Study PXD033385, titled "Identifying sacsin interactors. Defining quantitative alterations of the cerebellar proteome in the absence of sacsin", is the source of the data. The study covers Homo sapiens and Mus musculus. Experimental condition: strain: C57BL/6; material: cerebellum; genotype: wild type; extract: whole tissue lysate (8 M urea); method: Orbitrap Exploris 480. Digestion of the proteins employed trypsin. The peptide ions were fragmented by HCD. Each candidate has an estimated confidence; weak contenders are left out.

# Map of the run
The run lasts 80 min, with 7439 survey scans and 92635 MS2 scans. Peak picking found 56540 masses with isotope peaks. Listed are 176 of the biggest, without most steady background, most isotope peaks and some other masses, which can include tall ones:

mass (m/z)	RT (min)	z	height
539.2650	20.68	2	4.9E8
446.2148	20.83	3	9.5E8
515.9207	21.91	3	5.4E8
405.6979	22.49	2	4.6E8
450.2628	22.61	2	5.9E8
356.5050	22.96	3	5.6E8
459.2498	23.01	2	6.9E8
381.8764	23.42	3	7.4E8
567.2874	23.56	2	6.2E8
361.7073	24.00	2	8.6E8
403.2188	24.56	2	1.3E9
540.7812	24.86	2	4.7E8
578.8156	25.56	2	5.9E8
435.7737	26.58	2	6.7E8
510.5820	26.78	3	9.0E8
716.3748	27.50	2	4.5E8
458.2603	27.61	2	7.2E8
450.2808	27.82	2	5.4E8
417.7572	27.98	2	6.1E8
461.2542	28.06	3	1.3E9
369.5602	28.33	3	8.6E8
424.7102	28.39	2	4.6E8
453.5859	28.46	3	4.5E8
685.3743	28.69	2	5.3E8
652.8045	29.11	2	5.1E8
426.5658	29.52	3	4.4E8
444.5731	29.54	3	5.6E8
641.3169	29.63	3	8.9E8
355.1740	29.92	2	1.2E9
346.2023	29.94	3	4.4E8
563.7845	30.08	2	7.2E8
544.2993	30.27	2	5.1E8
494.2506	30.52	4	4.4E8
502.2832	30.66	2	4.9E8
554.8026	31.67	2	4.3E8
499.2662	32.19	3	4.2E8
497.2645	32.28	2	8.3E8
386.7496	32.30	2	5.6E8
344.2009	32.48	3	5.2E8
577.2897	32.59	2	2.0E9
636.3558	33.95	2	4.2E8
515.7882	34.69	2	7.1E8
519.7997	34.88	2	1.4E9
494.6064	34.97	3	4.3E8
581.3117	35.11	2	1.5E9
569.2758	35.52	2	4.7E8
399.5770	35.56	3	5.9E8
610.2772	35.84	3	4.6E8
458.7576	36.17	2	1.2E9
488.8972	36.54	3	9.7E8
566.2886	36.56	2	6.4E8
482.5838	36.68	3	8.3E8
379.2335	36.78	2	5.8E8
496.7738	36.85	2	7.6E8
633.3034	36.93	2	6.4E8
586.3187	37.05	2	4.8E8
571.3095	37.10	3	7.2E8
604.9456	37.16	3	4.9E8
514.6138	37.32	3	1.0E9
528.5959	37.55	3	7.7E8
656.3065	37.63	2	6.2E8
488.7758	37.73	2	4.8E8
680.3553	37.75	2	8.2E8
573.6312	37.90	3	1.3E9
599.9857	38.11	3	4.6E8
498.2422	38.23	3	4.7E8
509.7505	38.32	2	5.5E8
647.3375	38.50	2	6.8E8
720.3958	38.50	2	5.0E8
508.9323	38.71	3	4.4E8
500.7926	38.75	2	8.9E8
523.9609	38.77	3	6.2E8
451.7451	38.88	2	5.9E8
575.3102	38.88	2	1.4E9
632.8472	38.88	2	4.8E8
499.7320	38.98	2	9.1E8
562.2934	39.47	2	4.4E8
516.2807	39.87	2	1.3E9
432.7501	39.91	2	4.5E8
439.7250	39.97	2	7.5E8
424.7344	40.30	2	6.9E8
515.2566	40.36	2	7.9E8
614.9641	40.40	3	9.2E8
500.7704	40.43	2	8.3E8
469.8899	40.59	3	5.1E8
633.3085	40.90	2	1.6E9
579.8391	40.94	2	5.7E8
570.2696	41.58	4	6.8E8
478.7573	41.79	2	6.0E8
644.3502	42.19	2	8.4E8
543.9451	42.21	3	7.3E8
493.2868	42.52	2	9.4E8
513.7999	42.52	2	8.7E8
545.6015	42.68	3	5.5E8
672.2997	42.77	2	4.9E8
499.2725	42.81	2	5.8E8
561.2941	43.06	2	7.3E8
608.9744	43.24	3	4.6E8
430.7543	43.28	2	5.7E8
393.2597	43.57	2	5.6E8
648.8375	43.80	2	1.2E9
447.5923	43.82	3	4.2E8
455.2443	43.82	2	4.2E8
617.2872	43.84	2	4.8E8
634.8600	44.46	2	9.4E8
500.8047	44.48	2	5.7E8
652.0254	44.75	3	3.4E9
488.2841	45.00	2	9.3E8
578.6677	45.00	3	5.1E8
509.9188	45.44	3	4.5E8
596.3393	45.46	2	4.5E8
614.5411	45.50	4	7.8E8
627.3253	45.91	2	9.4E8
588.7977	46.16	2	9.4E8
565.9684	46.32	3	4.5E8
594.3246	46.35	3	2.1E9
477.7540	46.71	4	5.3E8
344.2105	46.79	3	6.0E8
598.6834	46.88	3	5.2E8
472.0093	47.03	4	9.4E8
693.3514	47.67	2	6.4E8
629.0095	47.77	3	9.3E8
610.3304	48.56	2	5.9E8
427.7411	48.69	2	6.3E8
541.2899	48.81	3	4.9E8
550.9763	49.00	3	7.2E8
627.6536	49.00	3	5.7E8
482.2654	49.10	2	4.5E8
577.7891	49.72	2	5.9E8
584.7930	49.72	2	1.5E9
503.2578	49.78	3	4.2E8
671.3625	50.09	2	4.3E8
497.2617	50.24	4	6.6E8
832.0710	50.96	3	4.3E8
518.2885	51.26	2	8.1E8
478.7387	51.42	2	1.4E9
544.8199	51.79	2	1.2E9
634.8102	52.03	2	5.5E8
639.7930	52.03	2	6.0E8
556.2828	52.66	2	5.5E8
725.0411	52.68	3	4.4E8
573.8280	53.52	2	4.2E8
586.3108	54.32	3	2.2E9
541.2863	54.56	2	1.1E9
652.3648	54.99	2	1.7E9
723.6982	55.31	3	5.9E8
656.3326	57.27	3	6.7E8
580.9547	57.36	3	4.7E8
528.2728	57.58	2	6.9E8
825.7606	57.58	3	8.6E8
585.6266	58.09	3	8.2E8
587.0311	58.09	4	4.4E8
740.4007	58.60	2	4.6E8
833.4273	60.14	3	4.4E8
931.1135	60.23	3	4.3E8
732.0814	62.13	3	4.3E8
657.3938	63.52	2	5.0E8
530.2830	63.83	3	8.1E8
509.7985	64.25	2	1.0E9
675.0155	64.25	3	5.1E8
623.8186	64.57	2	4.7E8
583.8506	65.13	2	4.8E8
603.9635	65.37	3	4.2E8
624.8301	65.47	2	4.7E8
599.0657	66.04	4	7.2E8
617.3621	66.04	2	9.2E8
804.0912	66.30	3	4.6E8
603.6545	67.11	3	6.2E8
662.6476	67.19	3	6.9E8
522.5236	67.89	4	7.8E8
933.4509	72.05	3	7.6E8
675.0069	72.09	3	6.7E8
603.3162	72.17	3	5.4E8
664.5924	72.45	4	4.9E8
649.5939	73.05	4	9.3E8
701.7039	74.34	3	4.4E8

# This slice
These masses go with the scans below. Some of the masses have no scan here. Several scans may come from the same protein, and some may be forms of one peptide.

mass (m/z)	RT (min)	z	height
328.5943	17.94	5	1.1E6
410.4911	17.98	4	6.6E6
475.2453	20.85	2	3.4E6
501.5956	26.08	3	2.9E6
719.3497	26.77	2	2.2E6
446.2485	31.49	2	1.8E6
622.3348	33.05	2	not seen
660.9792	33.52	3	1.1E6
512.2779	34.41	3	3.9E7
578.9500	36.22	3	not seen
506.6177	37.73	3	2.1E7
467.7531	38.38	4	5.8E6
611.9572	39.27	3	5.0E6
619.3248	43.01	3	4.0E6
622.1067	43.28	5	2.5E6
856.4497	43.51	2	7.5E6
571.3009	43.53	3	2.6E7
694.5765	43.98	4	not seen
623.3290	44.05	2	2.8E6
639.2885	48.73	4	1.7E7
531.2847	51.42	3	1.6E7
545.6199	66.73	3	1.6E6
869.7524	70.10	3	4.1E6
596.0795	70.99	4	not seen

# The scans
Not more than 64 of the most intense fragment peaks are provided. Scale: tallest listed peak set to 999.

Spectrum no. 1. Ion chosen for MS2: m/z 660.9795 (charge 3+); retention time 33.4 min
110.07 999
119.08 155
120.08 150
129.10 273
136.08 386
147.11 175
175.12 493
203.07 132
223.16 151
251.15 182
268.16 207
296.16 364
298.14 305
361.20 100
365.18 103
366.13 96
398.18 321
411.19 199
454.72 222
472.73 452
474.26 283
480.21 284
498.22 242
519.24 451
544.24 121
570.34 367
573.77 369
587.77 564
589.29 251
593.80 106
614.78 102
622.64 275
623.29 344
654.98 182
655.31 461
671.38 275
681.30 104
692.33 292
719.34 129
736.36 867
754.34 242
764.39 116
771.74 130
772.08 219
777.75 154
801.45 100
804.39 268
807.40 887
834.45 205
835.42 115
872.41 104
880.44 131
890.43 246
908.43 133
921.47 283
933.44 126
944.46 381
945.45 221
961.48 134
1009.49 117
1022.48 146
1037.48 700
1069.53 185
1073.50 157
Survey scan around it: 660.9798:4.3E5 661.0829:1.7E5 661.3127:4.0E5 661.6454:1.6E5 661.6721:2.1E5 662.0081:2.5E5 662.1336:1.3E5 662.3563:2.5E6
Top candidate: DSNARHNLEHAFDVAER
Assignment confidence: almost certain
Matched peaks: 175.12 is y1 +R, 474.26 is y4 +VAE, 589.29 is y5 +D, 736.36 is y6 +F, 807.40 is y7 +A, 944.46 is y8 +H, 472.73 is y8++, 1073.50 is y9 +E, 593.80 is y10++ +L, 719.34 is y12++ +HN, 933.44 is y16++, 622.64 is y16+++, 203.07 is b2 +DS, 544.24 is b5 +NAR, 681.30 is b6 +H, 398.18 is b7++ +N, 908.43 is b8 +L, 454.72 is b8++, 1037.48 is b9 +E, 519.24 is b9++, 587.77 is b10++ +H, 623.29 is b11++ +A, 754.34 is b13++ +FD, 890.43 is b8-H2O, 614.78 is b11-NH3++, 654.98 is precursor-H2O+++, 655.31 is precursor-NH3+++, 110.07 is imm. H, 120.08 is imm. F
Further peaks fit a co-eluting peptide: KNNTYAPTATSYTPNLAR, charge 3, m/z 661.67; its peaks: 671.38 is y6, 692.33 is b6, 834.45 is y7, 921.47 is y8

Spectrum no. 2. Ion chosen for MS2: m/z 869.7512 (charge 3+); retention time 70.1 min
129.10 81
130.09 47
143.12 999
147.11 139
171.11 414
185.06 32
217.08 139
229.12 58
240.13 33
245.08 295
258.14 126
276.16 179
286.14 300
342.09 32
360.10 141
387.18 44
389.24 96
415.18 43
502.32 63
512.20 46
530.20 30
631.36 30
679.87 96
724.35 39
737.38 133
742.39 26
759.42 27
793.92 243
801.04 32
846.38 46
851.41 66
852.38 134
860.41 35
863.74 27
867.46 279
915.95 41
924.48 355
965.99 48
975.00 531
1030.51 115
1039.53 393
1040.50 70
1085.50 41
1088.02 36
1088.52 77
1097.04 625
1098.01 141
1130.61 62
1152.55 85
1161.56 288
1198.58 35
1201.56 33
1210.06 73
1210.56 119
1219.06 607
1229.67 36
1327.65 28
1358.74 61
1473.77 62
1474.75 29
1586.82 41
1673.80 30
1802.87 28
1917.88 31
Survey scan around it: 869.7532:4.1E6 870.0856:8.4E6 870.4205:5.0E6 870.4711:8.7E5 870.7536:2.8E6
Top candidate: GLDEDETNFLDEVSRQQELIEK
Assignment confidence: almost certain
Matched peaks: 147.11 is y1 +K, 276.16 is y2 +E, 389.24 is y3 +I, 502.32 is y4 +L, 631.36 is y5 +E, 759.42 is y6 +Q, 1130.61 is y9 +SRQ, 1229.67 is y10 +V, 1358.74 is y11 +E, 679.87 is y11++, 1473.77 is y12 +D, 737.38 is y12++, 1586.82 is y13 +L, 793.92 is y13++, 867.46 is y14++ +F, 924.48 is y15++ +N, 975.00 is y16++ +T, 1039.53 is y17++ +E, 1097.04 is y18++ +D, 1161.56 is y19++ +E, 1219.06 is y20++ +D, 171.11 is b2 +GL, 286.14 is b3 +D, 415.18 is b4 +E, 530.20 is b5 +D, 129.10 is y1-H2O, 130.09 is y1-NH3, 742.39 is y6-NH3, 915.95 is y15-NH3++, 965.99 is y16-H2O++, 1030.51 is y17-H2O++, 1088.02 is y18-H2O++, 1088.52 is y18-NH3++, 1152.55 is y19-H2O++, 1210.06 is y20-H2O++, 1210.56 is y20-NH3++, 512.20 is b5-H2O, 852.38 is b15-NH3++, 143.12 is a2, 258.14 is a3, 387.18 is a4, 863.74 is precursor-H2O+++, 217.08 is DE-CO internal, 229.12 is LD internal, 245.08 is DE internal, 342.09 is DED-H2O internal, 360.10 is DED internal

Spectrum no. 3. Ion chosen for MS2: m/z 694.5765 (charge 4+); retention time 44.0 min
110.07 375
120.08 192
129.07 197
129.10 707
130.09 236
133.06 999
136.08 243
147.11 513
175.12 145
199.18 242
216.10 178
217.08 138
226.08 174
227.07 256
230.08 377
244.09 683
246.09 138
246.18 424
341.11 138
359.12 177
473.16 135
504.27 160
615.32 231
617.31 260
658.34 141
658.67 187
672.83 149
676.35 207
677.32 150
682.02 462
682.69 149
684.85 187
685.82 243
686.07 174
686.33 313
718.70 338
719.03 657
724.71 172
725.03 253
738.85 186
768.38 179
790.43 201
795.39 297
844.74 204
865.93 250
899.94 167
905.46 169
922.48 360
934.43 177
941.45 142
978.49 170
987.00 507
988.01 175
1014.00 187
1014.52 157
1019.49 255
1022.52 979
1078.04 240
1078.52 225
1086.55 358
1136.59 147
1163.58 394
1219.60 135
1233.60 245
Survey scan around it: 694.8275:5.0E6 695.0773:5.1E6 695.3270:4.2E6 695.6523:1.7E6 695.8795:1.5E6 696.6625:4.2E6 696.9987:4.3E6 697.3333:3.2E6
Top candidate: DQDNMQAELNRLQAENDASKEEVK
Assignment confidence: almost certain
Matched peaks: 147.11 is y1 +K, 246.18 is y2 +V, 504.27 is y4 +EE, 790.43 is y7 +ASK, 905.46 is y8 +D, 1019.49 is y9 +N, 865.93 is y15++, 922.48 is y16++ +L, 615.32 is y16+++, 987.00 is y17++ +E, 658.34 is y17+++, 1022.52 is y18++ +A, 682.02 is y18+++, 1086.55 is y19++ +Q, 724.71 is y19+++, 768.38 is y20+++ +M, 844.74 is y22+++ +DN, 244.09 is b2 +DQ, 359.12 is b3 +D, 473.16 is b4 +N, 129.10 is y1-H2O, 130.09 is y1-NH3, 978.49 is y17-NH3++, 1014.00 is y18-NH3++, 1078.04 is y19-NH3++, 226.08 is b2-H2O, 227.07 is b2-NH3, 341.11 is b3-H2O, 216.10 is a2, 230.08 is DN internal, 246.09 is NM internal, 658.67 is y17+++ isotope

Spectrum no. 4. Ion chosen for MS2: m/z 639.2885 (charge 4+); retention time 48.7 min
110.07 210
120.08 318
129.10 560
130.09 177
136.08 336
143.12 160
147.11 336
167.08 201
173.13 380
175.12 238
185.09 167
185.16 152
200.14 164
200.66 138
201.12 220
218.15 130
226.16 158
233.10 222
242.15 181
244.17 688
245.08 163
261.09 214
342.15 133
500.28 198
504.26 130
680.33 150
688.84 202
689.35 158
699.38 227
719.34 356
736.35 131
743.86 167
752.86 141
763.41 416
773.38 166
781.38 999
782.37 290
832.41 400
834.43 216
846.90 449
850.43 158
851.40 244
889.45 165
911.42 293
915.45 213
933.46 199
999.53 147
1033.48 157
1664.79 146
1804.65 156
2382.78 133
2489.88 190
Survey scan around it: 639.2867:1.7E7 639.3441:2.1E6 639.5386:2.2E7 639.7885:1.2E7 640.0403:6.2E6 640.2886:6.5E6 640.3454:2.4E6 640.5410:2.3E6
Top candidate: EMVASSQEMGQDFDHVTMLRDK
Assignment confidence: highly likely
Matched peaks: 147.11 is y1 +K, 763.41 is y6, 999.53 is y8 +HV, 500.28 is y8++, 688.84 is y11++ +DFD, 752.86 is y12++ +Q, 781.38 is y13++ +G, 846.90 is y14++ +M, 911.42 is y15++ +E, 261.09 is b2 +EM, 129.10 is y1-H2O, 130.09 is y1-NH3, 680.33 is y11-NH3++, 743.86 is y12-H2O++, 342.15 is b3-H2O, 233.10 is a2, 110.07 is imm. H, 120.08 is imm. F

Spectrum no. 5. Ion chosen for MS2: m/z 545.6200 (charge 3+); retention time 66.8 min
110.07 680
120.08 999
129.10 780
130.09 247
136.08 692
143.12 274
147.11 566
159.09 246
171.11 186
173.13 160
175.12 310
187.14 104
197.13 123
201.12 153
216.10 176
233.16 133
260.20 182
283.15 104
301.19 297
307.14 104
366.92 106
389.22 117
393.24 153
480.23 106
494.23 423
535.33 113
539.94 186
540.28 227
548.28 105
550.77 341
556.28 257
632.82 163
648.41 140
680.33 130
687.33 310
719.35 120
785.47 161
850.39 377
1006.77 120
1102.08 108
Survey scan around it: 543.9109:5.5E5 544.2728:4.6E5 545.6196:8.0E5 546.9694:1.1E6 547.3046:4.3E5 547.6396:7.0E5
Top candidate: (carb)-RLENMYHLFQLK
Assignment confidence: more likely than not
Matched peaks: 147.11 is y1 +K, 260.20 is y2 +L, 535.33 is y4 +FQ, 648.41 is y5 +L, 785.47 is y6 +H, 393.24 is y6++, 556.28 is b4, 687.33 is b5 +M, 850.39 is b6 +Y, 494.23 is b7++ +H, 550.77 is b8++ +L, 129.10 is y1-H2O, 130.09 is y1-NH3, 539.94 is precursor-NH3+++, 110.07 is imm. H, 120.08 is imm. F, 136.08 is imm. Y, 540.28 is precursor-NH3+++ isotope

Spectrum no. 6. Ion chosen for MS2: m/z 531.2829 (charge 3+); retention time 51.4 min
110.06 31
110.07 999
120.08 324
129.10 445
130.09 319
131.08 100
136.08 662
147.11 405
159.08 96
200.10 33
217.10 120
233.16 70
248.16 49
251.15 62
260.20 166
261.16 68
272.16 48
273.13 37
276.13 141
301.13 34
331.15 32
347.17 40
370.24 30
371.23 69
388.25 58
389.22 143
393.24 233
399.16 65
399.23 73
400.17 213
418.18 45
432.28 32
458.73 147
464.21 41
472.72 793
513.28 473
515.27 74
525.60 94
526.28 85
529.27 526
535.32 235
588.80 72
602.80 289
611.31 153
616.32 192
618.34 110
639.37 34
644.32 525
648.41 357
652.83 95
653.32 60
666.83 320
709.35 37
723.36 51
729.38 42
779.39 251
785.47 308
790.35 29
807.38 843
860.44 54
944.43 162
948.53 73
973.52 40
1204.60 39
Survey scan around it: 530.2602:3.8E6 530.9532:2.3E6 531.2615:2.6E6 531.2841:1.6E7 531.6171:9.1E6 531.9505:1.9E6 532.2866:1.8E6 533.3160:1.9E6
Top candidate: RLENMYHLFQLK
Assignment confidence: almost certain
Matched peaks: 147.11 is y1 +K, 260.20 is y2 +L, 388.25 is y3 +Q, 535.32 is y4 +F, 648.41 is y5 +L, 785.47 is y6 +H, 393.24 is y6++, 948.53 is y7 +Y, 399.23 is b3 +RLE, 513.28 is b4 +N, 644.32 is b5 +M, 807.38 is b6 +Y, 944.43 is b7 +H, 472.72 is b7++, 529.27 is b8++ +L, 1204.60 is b9 +F, 602.80 is b9++, 666.83 is b10++ +Q, 723.36 is b11++ +L, 129.10 is y1-H2O, 130.09 is y1-NH3, 370.24 is y3-H2O, 371.23 is y3-NH3, 588.80 is y9-NH3++, 790.35 is b6-NH3, 464.21 is b7-NH3++, 616.32 is a5, 779.39 is a6, 525.60 is precursor-NH3+++, 233.16 is LF-CO internal, 251.15 is HL internal, 261.16 is LF internal, 276.13 is FQ internal, 301.13 is YH internal, 389.22 is LFQ internal, 526.28 is HLFQ internal, 110.07 is imm. H, 120.08 is imm. F, 136.08 is imm. Y

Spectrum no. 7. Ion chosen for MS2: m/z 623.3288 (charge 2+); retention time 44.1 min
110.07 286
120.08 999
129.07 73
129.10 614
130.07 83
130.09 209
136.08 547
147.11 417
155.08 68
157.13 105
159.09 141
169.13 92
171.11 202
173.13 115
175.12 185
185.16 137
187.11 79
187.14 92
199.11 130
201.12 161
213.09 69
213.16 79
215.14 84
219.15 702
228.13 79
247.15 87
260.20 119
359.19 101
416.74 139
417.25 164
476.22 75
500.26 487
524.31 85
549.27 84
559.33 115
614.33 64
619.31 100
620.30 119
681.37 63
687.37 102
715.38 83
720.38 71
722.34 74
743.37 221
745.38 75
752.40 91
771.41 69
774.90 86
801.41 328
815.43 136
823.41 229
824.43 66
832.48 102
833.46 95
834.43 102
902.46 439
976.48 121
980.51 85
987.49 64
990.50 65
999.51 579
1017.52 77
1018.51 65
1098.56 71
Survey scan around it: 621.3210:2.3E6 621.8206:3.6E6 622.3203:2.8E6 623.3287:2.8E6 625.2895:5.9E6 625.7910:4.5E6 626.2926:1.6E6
Top candidate: FVPTNYYTLK
Assignment confidence: almost certain
Matched peaks: 147.11 is y1 +K, 260.20 is y2 +L, 524.31 is y4 +YT, 687.37 is y5 +Y, 801.41 is y6 +N, 902.46 is y7 +T, 999.51 is y8 +P, 500.26 is y8++, 247.15 is b2 +FV, 129.10 is y1-H2O, 130.09 is y1-NH3, 219.15 is a2, 171.11 is PT-CO internal, 187.14 is TL-CO internal, 199.11 is PT internal, 215.14 is TL internal, 476.22 is PTNY internal, 120.08 is imm. F, 136.08 is imm. Y

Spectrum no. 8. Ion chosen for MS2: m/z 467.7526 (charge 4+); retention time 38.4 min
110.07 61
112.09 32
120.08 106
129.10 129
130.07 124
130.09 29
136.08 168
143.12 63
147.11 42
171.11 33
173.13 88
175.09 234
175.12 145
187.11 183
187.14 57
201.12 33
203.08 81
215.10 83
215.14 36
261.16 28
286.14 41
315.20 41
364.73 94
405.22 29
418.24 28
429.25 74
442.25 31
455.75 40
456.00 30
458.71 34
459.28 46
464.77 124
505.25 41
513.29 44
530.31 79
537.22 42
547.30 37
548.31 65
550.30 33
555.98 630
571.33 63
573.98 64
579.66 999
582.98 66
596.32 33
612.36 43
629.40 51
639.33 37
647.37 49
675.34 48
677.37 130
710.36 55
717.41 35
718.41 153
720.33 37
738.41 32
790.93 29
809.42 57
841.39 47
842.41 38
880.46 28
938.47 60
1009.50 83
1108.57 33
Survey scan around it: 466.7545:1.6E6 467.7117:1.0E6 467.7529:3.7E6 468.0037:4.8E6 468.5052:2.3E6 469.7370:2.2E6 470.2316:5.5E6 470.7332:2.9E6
Top candidate: MAGVRPDNVAEVVAGARR
Assignment confidence: almost certain
Matched peaks: 175.12 is y1 +R, 459.28 is y4 +GAR, 530.31 is y5 +A, 364.73 is y7++ +VV, 429.25 is y8++ +E, 464.77 is y9++ +A, 571.33 is y11++ +NV, 677.37 is y13++ +PD, 555.98 is y16+++ +GVR, 579.66 is y17+++ +A, 203.08 is b2 +MA, 841.39 is b8, 442.25 is y4-NH3, 513.29 is y5-NH3, 612.36 is y6-NH3, 175.09 is a2, 143.12 is VA-CO internal, 171.11 is VA internal, 112.09 is imm. R-NH3

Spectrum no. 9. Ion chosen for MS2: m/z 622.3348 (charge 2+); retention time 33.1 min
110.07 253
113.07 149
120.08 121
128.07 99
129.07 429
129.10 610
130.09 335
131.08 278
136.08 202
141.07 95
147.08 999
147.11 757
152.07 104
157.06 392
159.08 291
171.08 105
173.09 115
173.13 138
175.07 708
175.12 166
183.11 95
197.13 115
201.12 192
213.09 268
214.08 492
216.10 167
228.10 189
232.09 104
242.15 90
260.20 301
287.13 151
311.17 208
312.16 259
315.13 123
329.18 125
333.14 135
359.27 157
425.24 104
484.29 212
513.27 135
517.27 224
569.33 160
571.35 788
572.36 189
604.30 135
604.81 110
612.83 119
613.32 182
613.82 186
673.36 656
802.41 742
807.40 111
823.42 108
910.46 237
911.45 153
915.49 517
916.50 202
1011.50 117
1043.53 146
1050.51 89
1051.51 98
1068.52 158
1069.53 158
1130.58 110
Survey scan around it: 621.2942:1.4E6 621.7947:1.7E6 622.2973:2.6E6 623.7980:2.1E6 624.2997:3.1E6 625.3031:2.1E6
Top candidate: LSQLEGVNVER
Assignment confidence: almost certain
Matched peaks: 175.12 is y1 +R, 517.27 is y4 +NVE, 673.36 is y6 +GV, 802.41 is y7 +E, 915.49 is y8 +L, 1043.53 is y9 +Q, 1130.58 is y10 +S, 201.12 is b2 +LS, 329.18 is b3 +Q, 287.13 is y2-NH3, 513.27 is y9-H2O++, 183.11 is b2-H2O, 311.17 is b3-H2O, 312.16 is b3-NH3, 425.24 is b4-NH3, 823.42 is b8-H2O, 173.13 is a2, 613.82 is precursor-NH3++

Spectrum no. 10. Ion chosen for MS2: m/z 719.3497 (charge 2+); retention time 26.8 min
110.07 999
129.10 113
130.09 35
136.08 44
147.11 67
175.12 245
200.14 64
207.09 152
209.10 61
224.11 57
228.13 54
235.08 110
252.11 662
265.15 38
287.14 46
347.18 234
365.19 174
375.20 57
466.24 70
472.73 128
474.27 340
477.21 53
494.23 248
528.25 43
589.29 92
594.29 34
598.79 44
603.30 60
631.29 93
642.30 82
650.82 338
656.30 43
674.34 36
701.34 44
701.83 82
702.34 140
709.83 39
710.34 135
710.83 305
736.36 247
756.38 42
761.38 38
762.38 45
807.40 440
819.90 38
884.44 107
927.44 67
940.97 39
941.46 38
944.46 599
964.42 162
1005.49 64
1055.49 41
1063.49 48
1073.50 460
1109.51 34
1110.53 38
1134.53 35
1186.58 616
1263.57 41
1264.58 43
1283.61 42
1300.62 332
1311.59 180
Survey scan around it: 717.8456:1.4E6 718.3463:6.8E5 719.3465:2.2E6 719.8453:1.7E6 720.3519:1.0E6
Against scan 1, the neutral mass is about 543.23 Da lighter. The peaks in common include scan 1's y1, y4, y5, y6, y7, y8, y8++ and y9. Shifted by that mass: scan 1's b8 to 365.19 (b3 here), b9 to 494.23 (b4 here).
Top candidate: HNLEHAFDVAER
Assignment confidence: almost certain
Matched peaks: 175.12 is y1 +R, 375.20 is y3 +AE, 474.27 is y4 +V, 589.29 is y5 +D, 736.36 is y6 +F, 807.40 is y7 +A, 944.46 is y8 +H, 472.73 is y8++, 1073.50 is y9 +E, 1186.58 is y10 +L, 1300.62 is y11 +N, 650.82 is y11++, 252.11 is b2 +HN, 365.19 is b3 +L, 494.23 is b4 +E, 631.29 is b5 +H, 702.34 is b6 +A, 964.42 is b8 +FD, 1063.49 is b9 +V, 1134.53 is b10 +A, 1263.57 is b11 +E, 287.14 is y2-NH3, 1055.49 is y9-H2O, 528.25 is y9-H2O++, 1283.61 is y11-NH3, 642.30 is y11-NH3++, 235.08 is b2-NH3, 347.18 is b3-H2O, 477.21 is b4-NH3, 224.11 is a2, 466.24 is a4, 603.30 is a5, 674.34 is a6, 710.34 is precursor-H2O++, 710.83 is precursor-NH3++, 200.14 is NL-CO internal, 209.10 is HA internal, 228.13 is NL internal, 110.07 is imm. H, 1264.58 is b11 isotope

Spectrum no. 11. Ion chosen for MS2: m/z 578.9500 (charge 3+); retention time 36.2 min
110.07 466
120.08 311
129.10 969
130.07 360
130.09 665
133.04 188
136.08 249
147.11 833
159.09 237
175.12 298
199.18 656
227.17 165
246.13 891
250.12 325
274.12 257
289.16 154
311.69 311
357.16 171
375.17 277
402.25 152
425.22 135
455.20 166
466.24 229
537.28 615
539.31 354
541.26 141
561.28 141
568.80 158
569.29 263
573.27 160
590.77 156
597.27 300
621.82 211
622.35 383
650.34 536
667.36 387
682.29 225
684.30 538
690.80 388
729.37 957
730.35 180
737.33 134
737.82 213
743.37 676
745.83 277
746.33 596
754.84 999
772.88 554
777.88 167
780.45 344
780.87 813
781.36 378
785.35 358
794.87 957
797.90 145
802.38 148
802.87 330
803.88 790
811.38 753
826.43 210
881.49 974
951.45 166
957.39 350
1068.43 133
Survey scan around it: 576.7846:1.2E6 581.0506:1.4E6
Top candidate: LLQAERDRMEGWCK
Assignment confidence: almost certain
Matched peaks: 147.11 is y1 +K, 250.12 is y2 +C, 455.20 is y7++, 590.77 is y9++ +RD, 690.80 is y11++ +AE, 754.84 is y12++ +Q, 811.38 is y13++ +L, 541.26 is y13+++, 227.17 is b2 +LL, 826.43 is b7, 621.82 is b10++ +RME, 743.37 is b12++ +GW, 794.87 is b13++ +C, 129.10 is y1-H2O, 130.09 is y1-NH3, 682.29 is y11-NH3++, 745.83 is y12-H2O++, 746.33 is y12-NH3++, 802.38 is y13-H2O++, 802.87 is y13-NH3++, 199.18 is a2, 573.27 is precursor-NH3+++, 159.09 is imm. W

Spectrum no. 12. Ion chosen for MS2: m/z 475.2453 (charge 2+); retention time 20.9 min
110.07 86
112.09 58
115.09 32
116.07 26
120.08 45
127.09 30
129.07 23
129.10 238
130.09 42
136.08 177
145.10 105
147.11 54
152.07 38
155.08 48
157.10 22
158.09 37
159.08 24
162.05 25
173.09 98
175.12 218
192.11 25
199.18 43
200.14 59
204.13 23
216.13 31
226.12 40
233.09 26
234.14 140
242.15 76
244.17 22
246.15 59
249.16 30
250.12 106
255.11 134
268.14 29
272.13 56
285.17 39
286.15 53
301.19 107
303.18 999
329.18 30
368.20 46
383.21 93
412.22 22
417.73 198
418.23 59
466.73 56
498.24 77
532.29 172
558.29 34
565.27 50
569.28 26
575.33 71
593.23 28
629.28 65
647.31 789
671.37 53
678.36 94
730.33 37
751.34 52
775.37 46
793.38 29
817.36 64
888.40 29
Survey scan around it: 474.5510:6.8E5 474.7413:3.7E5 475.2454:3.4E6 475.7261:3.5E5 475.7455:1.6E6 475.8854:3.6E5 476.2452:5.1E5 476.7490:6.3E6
Top candidate: DRLFDQR
Assignment confidence: almost certain
Matched peaks: 175.12 is y1 +R, 303.18 is y2 +Q, 565.27 is y4 +FD, 678.36 is y5 +L, 417.73 is y6++ +R, 272.13 is b2 +DR, 532.29 is b4 +LF, 647.31 is b5 +D, 775.37 is b6 +Q, 158.09 is y1-NH3, 285.17 is y2-H2O, 286.15 is y2-NH3, 255.11 is b2-NH3, 368.20 is b3-NH3, 466.73 is precursor-NH3++, 112.09 is imm. R-NH3, 120.08 is imm. F

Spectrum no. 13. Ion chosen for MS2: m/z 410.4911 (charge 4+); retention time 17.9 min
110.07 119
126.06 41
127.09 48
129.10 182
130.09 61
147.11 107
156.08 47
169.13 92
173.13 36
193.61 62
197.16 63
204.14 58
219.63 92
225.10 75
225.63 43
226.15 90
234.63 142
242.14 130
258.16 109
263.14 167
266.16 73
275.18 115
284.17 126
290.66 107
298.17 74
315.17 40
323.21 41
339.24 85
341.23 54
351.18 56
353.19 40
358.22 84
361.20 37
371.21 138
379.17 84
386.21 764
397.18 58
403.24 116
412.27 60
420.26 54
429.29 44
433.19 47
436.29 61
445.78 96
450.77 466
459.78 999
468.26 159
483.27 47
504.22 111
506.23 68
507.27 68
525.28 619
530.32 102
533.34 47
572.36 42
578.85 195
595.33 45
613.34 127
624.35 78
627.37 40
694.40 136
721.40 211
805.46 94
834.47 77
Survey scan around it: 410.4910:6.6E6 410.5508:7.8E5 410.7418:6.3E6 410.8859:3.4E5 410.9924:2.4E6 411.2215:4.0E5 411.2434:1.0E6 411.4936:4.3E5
Top candidate: RTQPPPKLPVGPSHK
Assignment confidence: almost certain
Matched peaks: 147.11 is y1 +K, 284.17 is y2 +H, 371.21 is y3 +S, 468.26 is y4 +P, 234.63 is y4++, 525.28 is y5 +G, 263.14 is y5++, 624.35 is y6 +V, 721.40 is y7 +P, 361.20 is y7++, 834.47 is y8 +L, 530.32 is y10++ +PK, 578.85 is y11++ +P, 627.37 is y12++ +P, 258.16 is b2 +RT, 386.21 is b3 +Q, 193.61 is b3++, 483.27 is b4 +P, 242.14 is b4++, 290.66 is b5++ +P, 805.46 is b7 +PK, 403.24 is b7++, 459.78 is b8++ +L, 129.10 is y1-H2O, 130.09 is y1-NH3, 266.16 is y2-H2O, 353.19 is y3-H2O, 225.63 is y4-H2O++, 507.27 is y5-H2O, 450.77 is b8-H2O++, 358.22 is a3, 225.10 is SH internal, 226.15 is PK internal, 323.21 is PPK internal, 339.24 is PKL internal, 379.17 is GPSH internal, 420.26 is PPPK internal, 436.29 is PPKL internal, 533.34 is PPPKL internal, 110.07 is imm. H

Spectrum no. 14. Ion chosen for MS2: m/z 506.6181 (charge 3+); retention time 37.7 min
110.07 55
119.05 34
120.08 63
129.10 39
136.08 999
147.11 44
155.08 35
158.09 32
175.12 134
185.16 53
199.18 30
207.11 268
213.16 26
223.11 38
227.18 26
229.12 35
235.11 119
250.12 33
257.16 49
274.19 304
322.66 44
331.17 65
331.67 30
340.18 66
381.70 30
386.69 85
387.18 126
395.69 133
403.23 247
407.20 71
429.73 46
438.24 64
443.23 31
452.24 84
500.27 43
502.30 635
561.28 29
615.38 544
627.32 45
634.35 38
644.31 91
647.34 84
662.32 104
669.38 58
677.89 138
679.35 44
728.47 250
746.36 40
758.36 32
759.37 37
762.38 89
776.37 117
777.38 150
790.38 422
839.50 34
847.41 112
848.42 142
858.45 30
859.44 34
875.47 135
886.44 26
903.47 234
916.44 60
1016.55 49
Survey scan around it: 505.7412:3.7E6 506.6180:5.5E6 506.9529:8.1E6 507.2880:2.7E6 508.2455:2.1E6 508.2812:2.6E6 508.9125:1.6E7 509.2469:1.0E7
Top candidate: YSRPGTQLLVEVR
Assignment confidence: almost certain
Matched peaks: 175.12 is y1 +R, 274.19 is y2 +V, 403.23 is y3 +E, 502.30 is y4 +V, 615.38 is y5 +L, 728.47 is y6 +L, 677.89 is y12++, 407.20 is b3 +YSR, 561.28 is b5 +PG, 662.32 is b6 +T, 331.67 is b6++, 790.38 is b7 +Q, 395.69 is b7++, 903.47 is b8 +L, 452.24 is b8++, 1016.55 is b9 +L, 158.09 is y1-NH3, 257.16 is y2-NH3, 839.50 is y7-NH3, 669.38 is y12-NH3++, 644.31 is b6-H2O, 322.66 is b6-H2O++, 386.69 is b7-H2O++, 387.18 is b7-NH3++, 886.44 is b8-NH3, 443.23 is b8-H2O++, 500.27 is b9-NH3++, 223.11 is a2, 762.38 is a7, 875.47 is a8, 155.08 is PG internal, 185.16 is LV-CO internal, 199.18 is LL-CO internal, 213.16 is LV internal, 227.18 is LL internal, 229.12 is VE internal, 136.08 is imm. Y

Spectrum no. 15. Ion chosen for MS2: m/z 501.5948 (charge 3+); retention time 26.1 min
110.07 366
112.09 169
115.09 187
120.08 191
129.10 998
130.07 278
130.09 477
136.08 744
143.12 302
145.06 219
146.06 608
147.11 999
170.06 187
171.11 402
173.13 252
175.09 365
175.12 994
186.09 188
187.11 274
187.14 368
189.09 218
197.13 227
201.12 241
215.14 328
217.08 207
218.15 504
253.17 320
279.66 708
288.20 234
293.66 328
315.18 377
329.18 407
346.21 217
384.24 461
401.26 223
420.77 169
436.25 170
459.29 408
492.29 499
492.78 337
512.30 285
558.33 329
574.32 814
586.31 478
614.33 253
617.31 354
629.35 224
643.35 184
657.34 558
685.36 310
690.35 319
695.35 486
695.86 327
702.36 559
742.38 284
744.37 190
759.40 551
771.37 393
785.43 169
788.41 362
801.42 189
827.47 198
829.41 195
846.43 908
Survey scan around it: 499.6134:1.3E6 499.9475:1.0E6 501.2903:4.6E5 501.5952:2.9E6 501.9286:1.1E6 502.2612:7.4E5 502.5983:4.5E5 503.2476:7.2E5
Top candidate: LRNW(ox)ASGQDLQAK
Assignment confidence: highly likely
Matched peaks: 147.11 is y1 +K, 218.15 is y2 +A, 346.21 is y3 +Q, 459.29 is y4 +L, 574.32 is y5 +D, 759.40 is y7 +GQ, 846.43 is y8 +S, 695.35 is y12++, 384.24 is b3 +LRN, 586.31 is b4 +W(ox), 293.66 is b4++, 657.34 is b5 +A, 329.18 is b5++, 744.37 is b6 +S, 129.10 is y1-H2O, 130.09 is y1-NH3, 201.12 is y2-NH3, 685.36 is y6-NH3, 742.38 is y7-NH3, 829.41 is y8-NH3, 253.17 is b2-NH3, 629.35 is a5, 112.09 is imm. R-NH3

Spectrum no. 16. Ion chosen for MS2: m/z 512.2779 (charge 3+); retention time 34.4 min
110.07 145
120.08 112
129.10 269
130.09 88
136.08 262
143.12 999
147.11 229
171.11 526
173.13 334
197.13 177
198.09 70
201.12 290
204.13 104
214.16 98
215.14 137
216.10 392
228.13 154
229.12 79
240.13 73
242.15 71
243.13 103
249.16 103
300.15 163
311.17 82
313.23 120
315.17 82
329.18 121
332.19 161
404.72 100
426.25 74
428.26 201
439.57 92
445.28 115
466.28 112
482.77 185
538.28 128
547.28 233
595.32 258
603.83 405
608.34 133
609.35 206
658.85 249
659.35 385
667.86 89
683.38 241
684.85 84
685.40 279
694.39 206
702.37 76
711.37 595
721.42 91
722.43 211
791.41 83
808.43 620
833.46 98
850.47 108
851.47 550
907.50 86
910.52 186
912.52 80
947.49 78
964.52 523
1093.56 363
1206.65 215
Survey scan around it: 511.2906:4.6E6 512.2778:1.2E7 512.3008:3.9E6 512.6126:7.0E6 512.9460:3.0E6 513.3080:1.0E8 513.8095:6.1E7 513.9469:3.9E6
Relative to scan 9, this peptide measures about 291.16 Da heavier. Recurring here: that scan's b2 and b3. Moved by the same mass: that scan's y1 to 466.28 (y3 here), y4 to 808.43 (y6 here), y6 to 964.52 (y8 here), y7 to 1093.56 (y9 here), y8 to 1206.65 (y10 here).
Top candidate: LSQLEGVNVERYK
Assignment confidence: almost certain
Matched peaks: 147.11 is y1 +K, 466.28 is y3 +RY, 595.32 is y4 +E, 694.39 is y5 +V, 808.43 is y6 +N, 404.72 is y6++, 907.50 is y7 +V, 964.52 is y8 +G, 482.77 is y8++, 1093.56 is y9 +E, 547.28 is y9++, 1206.65 is y10 +L, 603.83 is y10++, 667.86 is y11++ +Q, 711.37 is y12++ +S, 201.12 is b2 +LS, 329.18 is b3 +Q, 129.10 is y1-H2O, 130.09 is y1-NH3, 791.41 is y6-NH3, 947.49 is y8-NH3, 538.28 is y9-H2O++, 658.85 is y11-H2O++, 659.35 is y11-NH3++, 702.37 is y12-H2O++, 311.17 is b3-H2O, 173.13 is a2, 198.09 is SQ-H2O internal, 214.16 is QL-CO internal, 215.14 is LE-CO internal, 216.10 is SQ internal, 229.12 is VE internal, 242.15 is QL internal, 243.13 is LE internal, 136.08 is imm. Y
Further peaks fit a co-eluting peptide: AVEIYIQGK, charge 2, m/z 510.79; its peaks: 171.11 is b2, 204.13 is y2, 300.15 is b3, 332.19 is y3, 445.28 is y4, 608.34 is y5, 721.42 is y6, 850.47 is y7

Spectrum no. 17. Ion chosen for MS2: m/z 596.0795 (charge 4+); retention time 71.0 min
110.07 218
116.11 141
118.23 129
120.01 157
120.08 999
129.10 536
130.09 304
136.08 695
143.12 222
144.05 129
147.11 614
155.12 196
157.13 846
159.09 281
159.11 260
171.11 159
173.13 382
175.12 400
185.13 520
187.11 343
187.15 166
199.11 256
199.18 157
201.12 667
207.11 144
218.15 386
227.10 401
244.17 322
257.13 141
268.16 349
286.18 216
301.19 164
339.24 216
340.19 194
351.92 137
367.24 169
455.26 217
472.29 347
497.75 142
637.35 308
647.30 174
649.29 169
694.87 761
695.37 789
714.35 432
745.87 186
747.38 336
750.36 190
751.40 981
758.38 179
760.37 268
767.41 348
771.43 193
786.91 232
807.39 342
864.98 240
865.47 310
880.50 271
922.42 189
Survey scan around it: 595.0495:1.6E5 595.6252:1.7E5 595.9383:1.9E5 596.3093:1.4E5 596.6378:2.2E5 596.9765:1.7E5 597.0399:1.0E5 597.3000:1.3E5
Top candidate: ANRLPTNLLDQFERQLPLSR
Assignment confidence: highly likely
Matched peaks: 175.12 is y1 +R, 472.29 is y4 +PLS, 637.35 is y10++, 694.87 is y11++ +D, 751.40 is y12++ +L, 864.98 is y14++ +NL, 767.41 is b7, 880.50 is b8 +L, 120.08 is imm. F, 695.37 is y11++ isotope

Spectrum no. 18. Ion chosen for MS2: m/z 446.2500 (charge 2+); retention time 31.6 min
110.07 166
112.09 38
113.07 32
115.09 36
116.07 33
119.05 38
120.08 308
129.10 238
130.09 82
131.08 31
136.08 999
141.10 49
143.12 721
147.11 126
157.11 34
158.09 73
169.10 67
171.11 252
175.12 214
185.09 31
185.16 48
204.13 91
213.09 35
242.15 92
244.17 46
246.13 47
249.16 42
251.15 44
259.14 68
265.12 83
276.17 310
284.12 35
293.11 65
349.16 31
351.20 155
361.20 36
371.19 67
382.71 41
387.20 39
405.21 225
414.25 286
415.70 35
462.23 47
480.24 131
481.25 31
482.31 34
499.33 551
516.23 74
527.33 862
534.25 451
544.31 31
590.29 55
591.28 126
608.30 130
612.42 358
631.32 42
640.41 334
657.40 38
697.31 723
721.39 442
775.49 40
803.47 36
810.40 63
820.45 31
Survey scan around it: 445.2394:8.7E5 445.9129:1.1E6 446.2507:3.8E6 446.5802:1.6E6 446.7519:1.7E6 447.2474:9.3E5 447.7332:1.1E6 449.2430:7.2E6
Top candidate: AVLQEFGK
Assignment confidence: almost certain
Matched peaks: 147.11 is y1 +K, 204.13 is y2 +G, 351.20 is y3 +F, 480.24 is y4 +E, 608.30 is y5 +Q, 721.39 is y6 +L, 361.20 is y6++, 820.45 is y7 +V, 171.11 is b2 +AV, 129.10 is y1-H2O, 130.09 is y1-NH3, 462.23 is y4-H2O, 590.29 is y5-H2O, 591.28 is y5-NH3, 143.12 is a2, 371.19 is LQE internal, 120.08 is imm. F
Further peaks fit a co-eluting peptide: RISGLIYEETR, charge 3, m/z 446.24; its peaks: 175.12 is y1, 276.17 is y2, 405.21 is y3, 414.25 is b4, 527.33 is b5, 534.25 is y4, 640.41 is b6, 697.31 is y5, 803.47 is b7, 810.40 is y6

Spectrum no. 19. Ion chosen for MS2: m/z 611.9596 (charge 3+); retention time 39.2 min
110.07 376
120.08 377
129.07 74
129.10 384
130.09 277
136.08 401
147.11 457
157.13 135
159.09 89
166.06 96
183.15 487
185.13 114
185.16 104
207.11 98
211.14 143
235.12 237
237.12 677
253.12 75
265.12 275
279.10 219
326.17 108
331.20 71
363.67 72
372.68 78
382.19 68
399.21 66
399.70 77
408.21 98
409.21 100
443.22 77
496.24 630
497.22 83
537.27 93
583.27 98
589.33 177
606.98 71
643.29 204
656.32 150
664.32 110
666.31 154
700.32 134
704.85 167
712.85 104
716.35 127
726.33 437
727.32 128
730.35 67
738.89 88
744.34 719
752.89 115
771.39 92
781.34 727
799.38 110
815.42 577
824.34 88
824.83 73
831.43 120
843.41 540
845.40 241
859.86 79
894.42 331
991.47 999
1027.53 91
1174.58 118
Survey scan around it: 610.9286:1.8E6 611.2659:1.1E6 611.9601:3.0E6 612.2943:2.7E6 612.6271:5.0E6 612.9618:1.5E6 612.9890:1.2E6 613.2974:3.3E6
Top candidate: WRNGETVPIDEQFDK
Assignment confidence: highly likely
Matched peaks: 147.11 is y1 +K, 409.21 is y3 +FD, 537.27 is y4 +Q, 666.31 is y5 +E, 781.34 is y6 +D, 894.42 is y7 +I, 991.47 is y8 +P, 496.24 is y8++, 643.29 is b5, 744.34 is b6 +T, 372.68 is b6++, 843.41 is b7 +V, 129.10 is y1-H2O, 130.09 is y1-NH3, 497.22 is b4-NH3, 726.33 is b6-H2O, 363.67 is b6-H2O++, 716.35 is a6, 815.42 is a7, 183.15 is PI-CO internal, 211.14 is PI internal, 326.17 is PID internal, 583.27 is PIDEQ internal, 730.35 is PIDEQF internal, 120.08 is imm. F, 159.09 is imm. W

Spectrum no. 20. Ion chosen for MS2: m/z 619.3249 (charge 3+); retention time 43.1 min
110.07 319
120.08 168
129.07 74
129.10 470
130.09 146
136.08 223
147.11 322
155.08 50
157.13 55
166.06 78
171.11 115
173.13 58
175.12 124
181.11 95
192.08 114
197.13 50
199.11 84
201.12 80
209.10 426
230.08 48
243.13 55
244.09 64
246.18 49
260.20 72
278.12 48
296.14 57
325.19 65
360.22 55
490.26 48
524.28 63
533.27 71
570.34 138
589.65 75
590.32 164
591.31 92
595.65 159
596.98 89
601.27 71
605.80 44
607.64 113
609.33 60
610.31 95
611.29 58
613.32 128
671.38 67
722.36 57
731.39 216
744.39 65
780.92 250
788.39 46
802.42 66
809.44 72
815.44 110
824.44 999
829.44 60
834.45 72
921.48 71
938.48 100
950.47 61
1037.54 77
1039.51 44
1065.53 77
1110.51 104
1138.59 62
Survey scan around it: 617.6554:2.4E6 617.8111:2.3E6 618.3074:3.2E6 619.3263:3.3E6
Top candidate: AHSVSVVELEETPFRR
Assignment confidence: highly likely
Matched peaks: 175.12 is y1 +R, 524.28 is y8++, 731.39 is y12++, 780.92 is y13++ +V, 824.44 is y14++ +S, 595.65 is y15+++ +H, 209.10 is b2 +AH, 296.14 is b3 +S, 815.44 is y14-H2O++, 278.12 is b3-H2O, 181.11 is a2, 613.32 is precursor-H2O+++, 110.07 is imm. H, 120.08 is imm. F

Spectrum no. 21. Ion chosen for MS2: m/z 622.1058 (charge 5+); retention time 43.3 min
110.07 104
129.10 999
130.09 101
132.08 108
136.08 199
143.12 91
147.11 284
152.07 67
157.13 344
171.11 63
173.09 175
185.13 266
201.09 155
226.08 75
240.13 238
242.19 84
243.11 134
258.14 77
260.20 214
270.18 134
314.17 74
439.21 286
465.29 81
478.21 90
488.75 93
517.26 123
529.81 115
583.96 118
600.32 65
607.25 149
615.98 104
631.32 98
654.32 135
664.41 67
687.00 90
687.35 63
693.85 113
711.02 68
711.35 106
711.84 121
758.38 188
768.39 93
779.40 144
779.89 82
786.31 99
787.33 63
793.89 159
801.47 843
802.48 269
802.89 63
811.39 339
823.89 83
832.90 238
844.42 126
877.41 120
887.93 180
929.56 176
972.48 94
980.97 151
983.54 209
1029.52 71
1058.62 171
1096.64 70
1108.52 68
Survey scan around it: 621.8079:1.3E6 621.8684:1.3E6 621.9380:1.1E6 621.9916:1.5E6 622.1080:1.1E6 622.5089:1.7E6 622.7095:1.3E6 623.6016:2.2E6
Top candidate: HRELPEDVGLDASTAESFHRVHTAFER
Assignment confidence: highly likely
Matched peaks: 693.85 is y11++, 758.38 is y12++ +E, 793.89 is y13++ +A, 844.42 is y14++ +T, 887.93 is y15++ +S, 980.97 is y17++ +DA, 654.32 is y17+++, 711.02 is y19+++ +GL, 877.41 is b7, 439.21 is b7++, 488.75 is b8++ +V, 517.26 is b9++ +G, 631.32 is b11++ +LD, 270.18 is VGL internal, 110.07 is imm. H, 711.35 is y19+++ isotope

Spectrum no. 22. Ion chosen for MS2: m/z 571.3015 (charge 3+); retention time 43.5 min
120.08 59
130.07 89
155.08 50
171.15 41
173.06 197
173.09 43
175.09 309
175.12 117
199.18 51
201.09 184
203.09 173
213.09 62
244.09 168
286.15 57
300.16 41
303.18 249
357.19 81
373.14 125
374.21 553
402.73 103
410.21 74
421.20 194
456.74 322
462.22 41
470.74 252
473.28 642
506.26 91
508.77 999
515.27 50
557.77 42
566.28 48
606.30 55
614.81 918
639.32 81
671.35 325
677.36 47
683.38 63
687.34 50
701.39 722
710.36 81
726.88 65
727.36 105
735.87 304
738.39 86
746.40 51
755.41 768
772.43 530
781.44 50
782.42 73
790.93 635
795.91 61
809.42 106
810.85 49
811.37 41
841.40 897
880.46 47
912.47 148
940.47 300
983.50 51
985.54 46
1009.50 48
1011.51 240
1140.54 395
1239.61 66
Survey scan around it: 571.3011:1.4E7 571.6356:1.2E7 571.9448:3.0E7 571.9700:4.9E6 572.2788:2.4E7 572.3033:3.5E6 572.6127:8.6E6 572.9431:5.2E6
Compared with scan 8, the neutral mass is about 156.10 Da lighter. Shared peaks include that scan's b2, b8 and y1. Moved by the same mass: scan 8's y4 to 303.18 (y3 here), y5 to 374.21 (y4 here).
Top candidate: MAGVRPDNVAEVVAGAR
Assignment confidence: almost certain
Matched peaks: 175.12 is y1 +R, 303.18 is y3 +GA, 374.21 is y4 +A, 473.28 is y5 +V, 701.39 is y7 +EV, 772.43 is y8 +A, 985.54 is y10 +NV, 677.36 is y13++ +RPD, 755.41 is y15++ +GV, 790.93 is y16++ +A, 203.09 is b2 +MA, 515.27 is b5 +GVR, 727.36 is b7 +PD, 841.40 is b8 +N, 421.20 is b8++, 940.47 is b9 +V, 470.74 is b9++, 1011.51 is b10 +A, 506.26 is b10++, 1140.54 is b11 +E, 1239.61 is b12 +V, 286.15 is y3-NH3, 357.19 is y4-NH3, 683.38 is y7-H2O, 746.40 is y15-H2O++, 782.42 is y16-NH3++, 462.22 is b9-NH3++, 175.09 is a2, 912.47 is a9, 173.09 is AE-CO internal, 201.09 is AE internal, 213.09 is PD internal, 300.16 is VAE internal

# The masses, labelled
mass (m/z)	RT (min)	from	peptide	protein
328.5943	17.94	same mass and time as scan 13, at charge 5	RTQPPPKLPVGPSHK	Ndufa7
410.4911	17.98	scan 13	RTQPPPKLPVGPSHK	Ndufa7
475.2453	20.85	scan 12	DRLFDQR	Fkbp4
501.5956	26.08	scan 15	LRNW(ox)ASGQDLQAK	Ndufa7
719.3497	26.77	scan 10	HNLEHAFDVAER	Sptb
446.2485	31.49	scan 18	AVLQEFGK	Dhrs7
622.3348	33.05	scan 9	LSQLEGVNVER	Vps35
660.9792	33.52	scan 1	DSNARHNLEHAFDVAER	Sptb
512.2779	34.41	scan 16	LSQLEGVNVERYK	Vps35
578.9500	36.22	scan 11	LLQAERDRMEGWCK	Dlgap1
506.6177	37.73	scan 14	YSRPGTQLLVEVR	Amt
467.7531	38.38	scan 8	MAGVRPDNVAEVVAGARR	Kbtbd11
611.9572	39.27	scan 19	WRNGETVPIDEQFDK	Kif5b
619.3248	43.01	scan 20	AHSVSVVELEETPFRR	Aifm3
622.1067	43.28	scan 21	HRELPEDVGLDASTAESFHRVHTAFER	Sptb
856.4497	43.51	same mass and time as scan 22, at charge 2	MAGVRPDNVAEVVAGAR	Kbtbd11
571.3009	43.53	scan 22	MAGVRPDNVAEVVAGAR	Kbtbd11
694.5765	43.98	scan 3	DQDNMQAELNRLQAENDASKEEVK	Kif5b
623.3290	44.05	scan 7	FVPTNYYTLK	Amt
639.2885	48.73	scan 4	EMVASSQEMGQDFDHVTMLRDK	Sptb
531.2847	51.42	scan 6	RLENMYHLFQLK	Sptb
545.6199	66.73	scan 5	(carb)-RLENMYHLFQLK (uncertain)	Sptb, if the peptide is right
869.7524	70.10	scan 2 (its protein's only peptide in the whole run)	GLDEDETNFLDEVSRQQELIEK	Psme3ip1 (rests on one peptide)
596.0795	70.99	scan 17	ANRLPTNLLDQFERQLPLSR	Dlgap1

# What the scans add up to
- Scans 1, 4, 6, 10 and 21: 5 peptides of Spectrin beta chain, erythrocytic (Sptb, P15508). These scans cover residues 227-243, 1677-1688, 1702-1723 and 1808-1834 of its 2128 residues. Scan 5 may belong here too.
- Scans 3 and 19: 2 peptides of Kinesin-1 heavy chain (Kif5b, Q61768). These scans cover residues 368-382 and 466-489 of its 963 residues.
- Scans 7 and 14: 2 peptides of Aminomethyltransferase, mitochondrial (Amt, Q8CFA2). These scans cover residues 369-381 and 394-403 of its 403 residues.
- Scans 8 and 22: 2 peptides of Kelch repeat and BTB domain-containing protein 11 (Kbtbd11, Q8BNW9). These scans cover residues 202-219 of its 633 residues.
- Scans 9 and 16: 2 peptides of Vacuolar protein sorting-associated protein 35 (Vps35, Q9EQH3). These scans cover residues 227-239 of its 796 residues.
- Scans 11 and 17: 2 peptides of Disks large-associated protein 1 (Dlgap1, Q9D415). These scans cover residues 96-115 and 814-827 of its 992 residues.
- Scans 13 and 15: 2 peptides of NADH dehydrogenase [ubiquinone] 1 alpha subcomplex subunit 7 (Ndufa7, Q9Z1P6). These scans cover residues 11-23 and 34-48 of its 113 residues.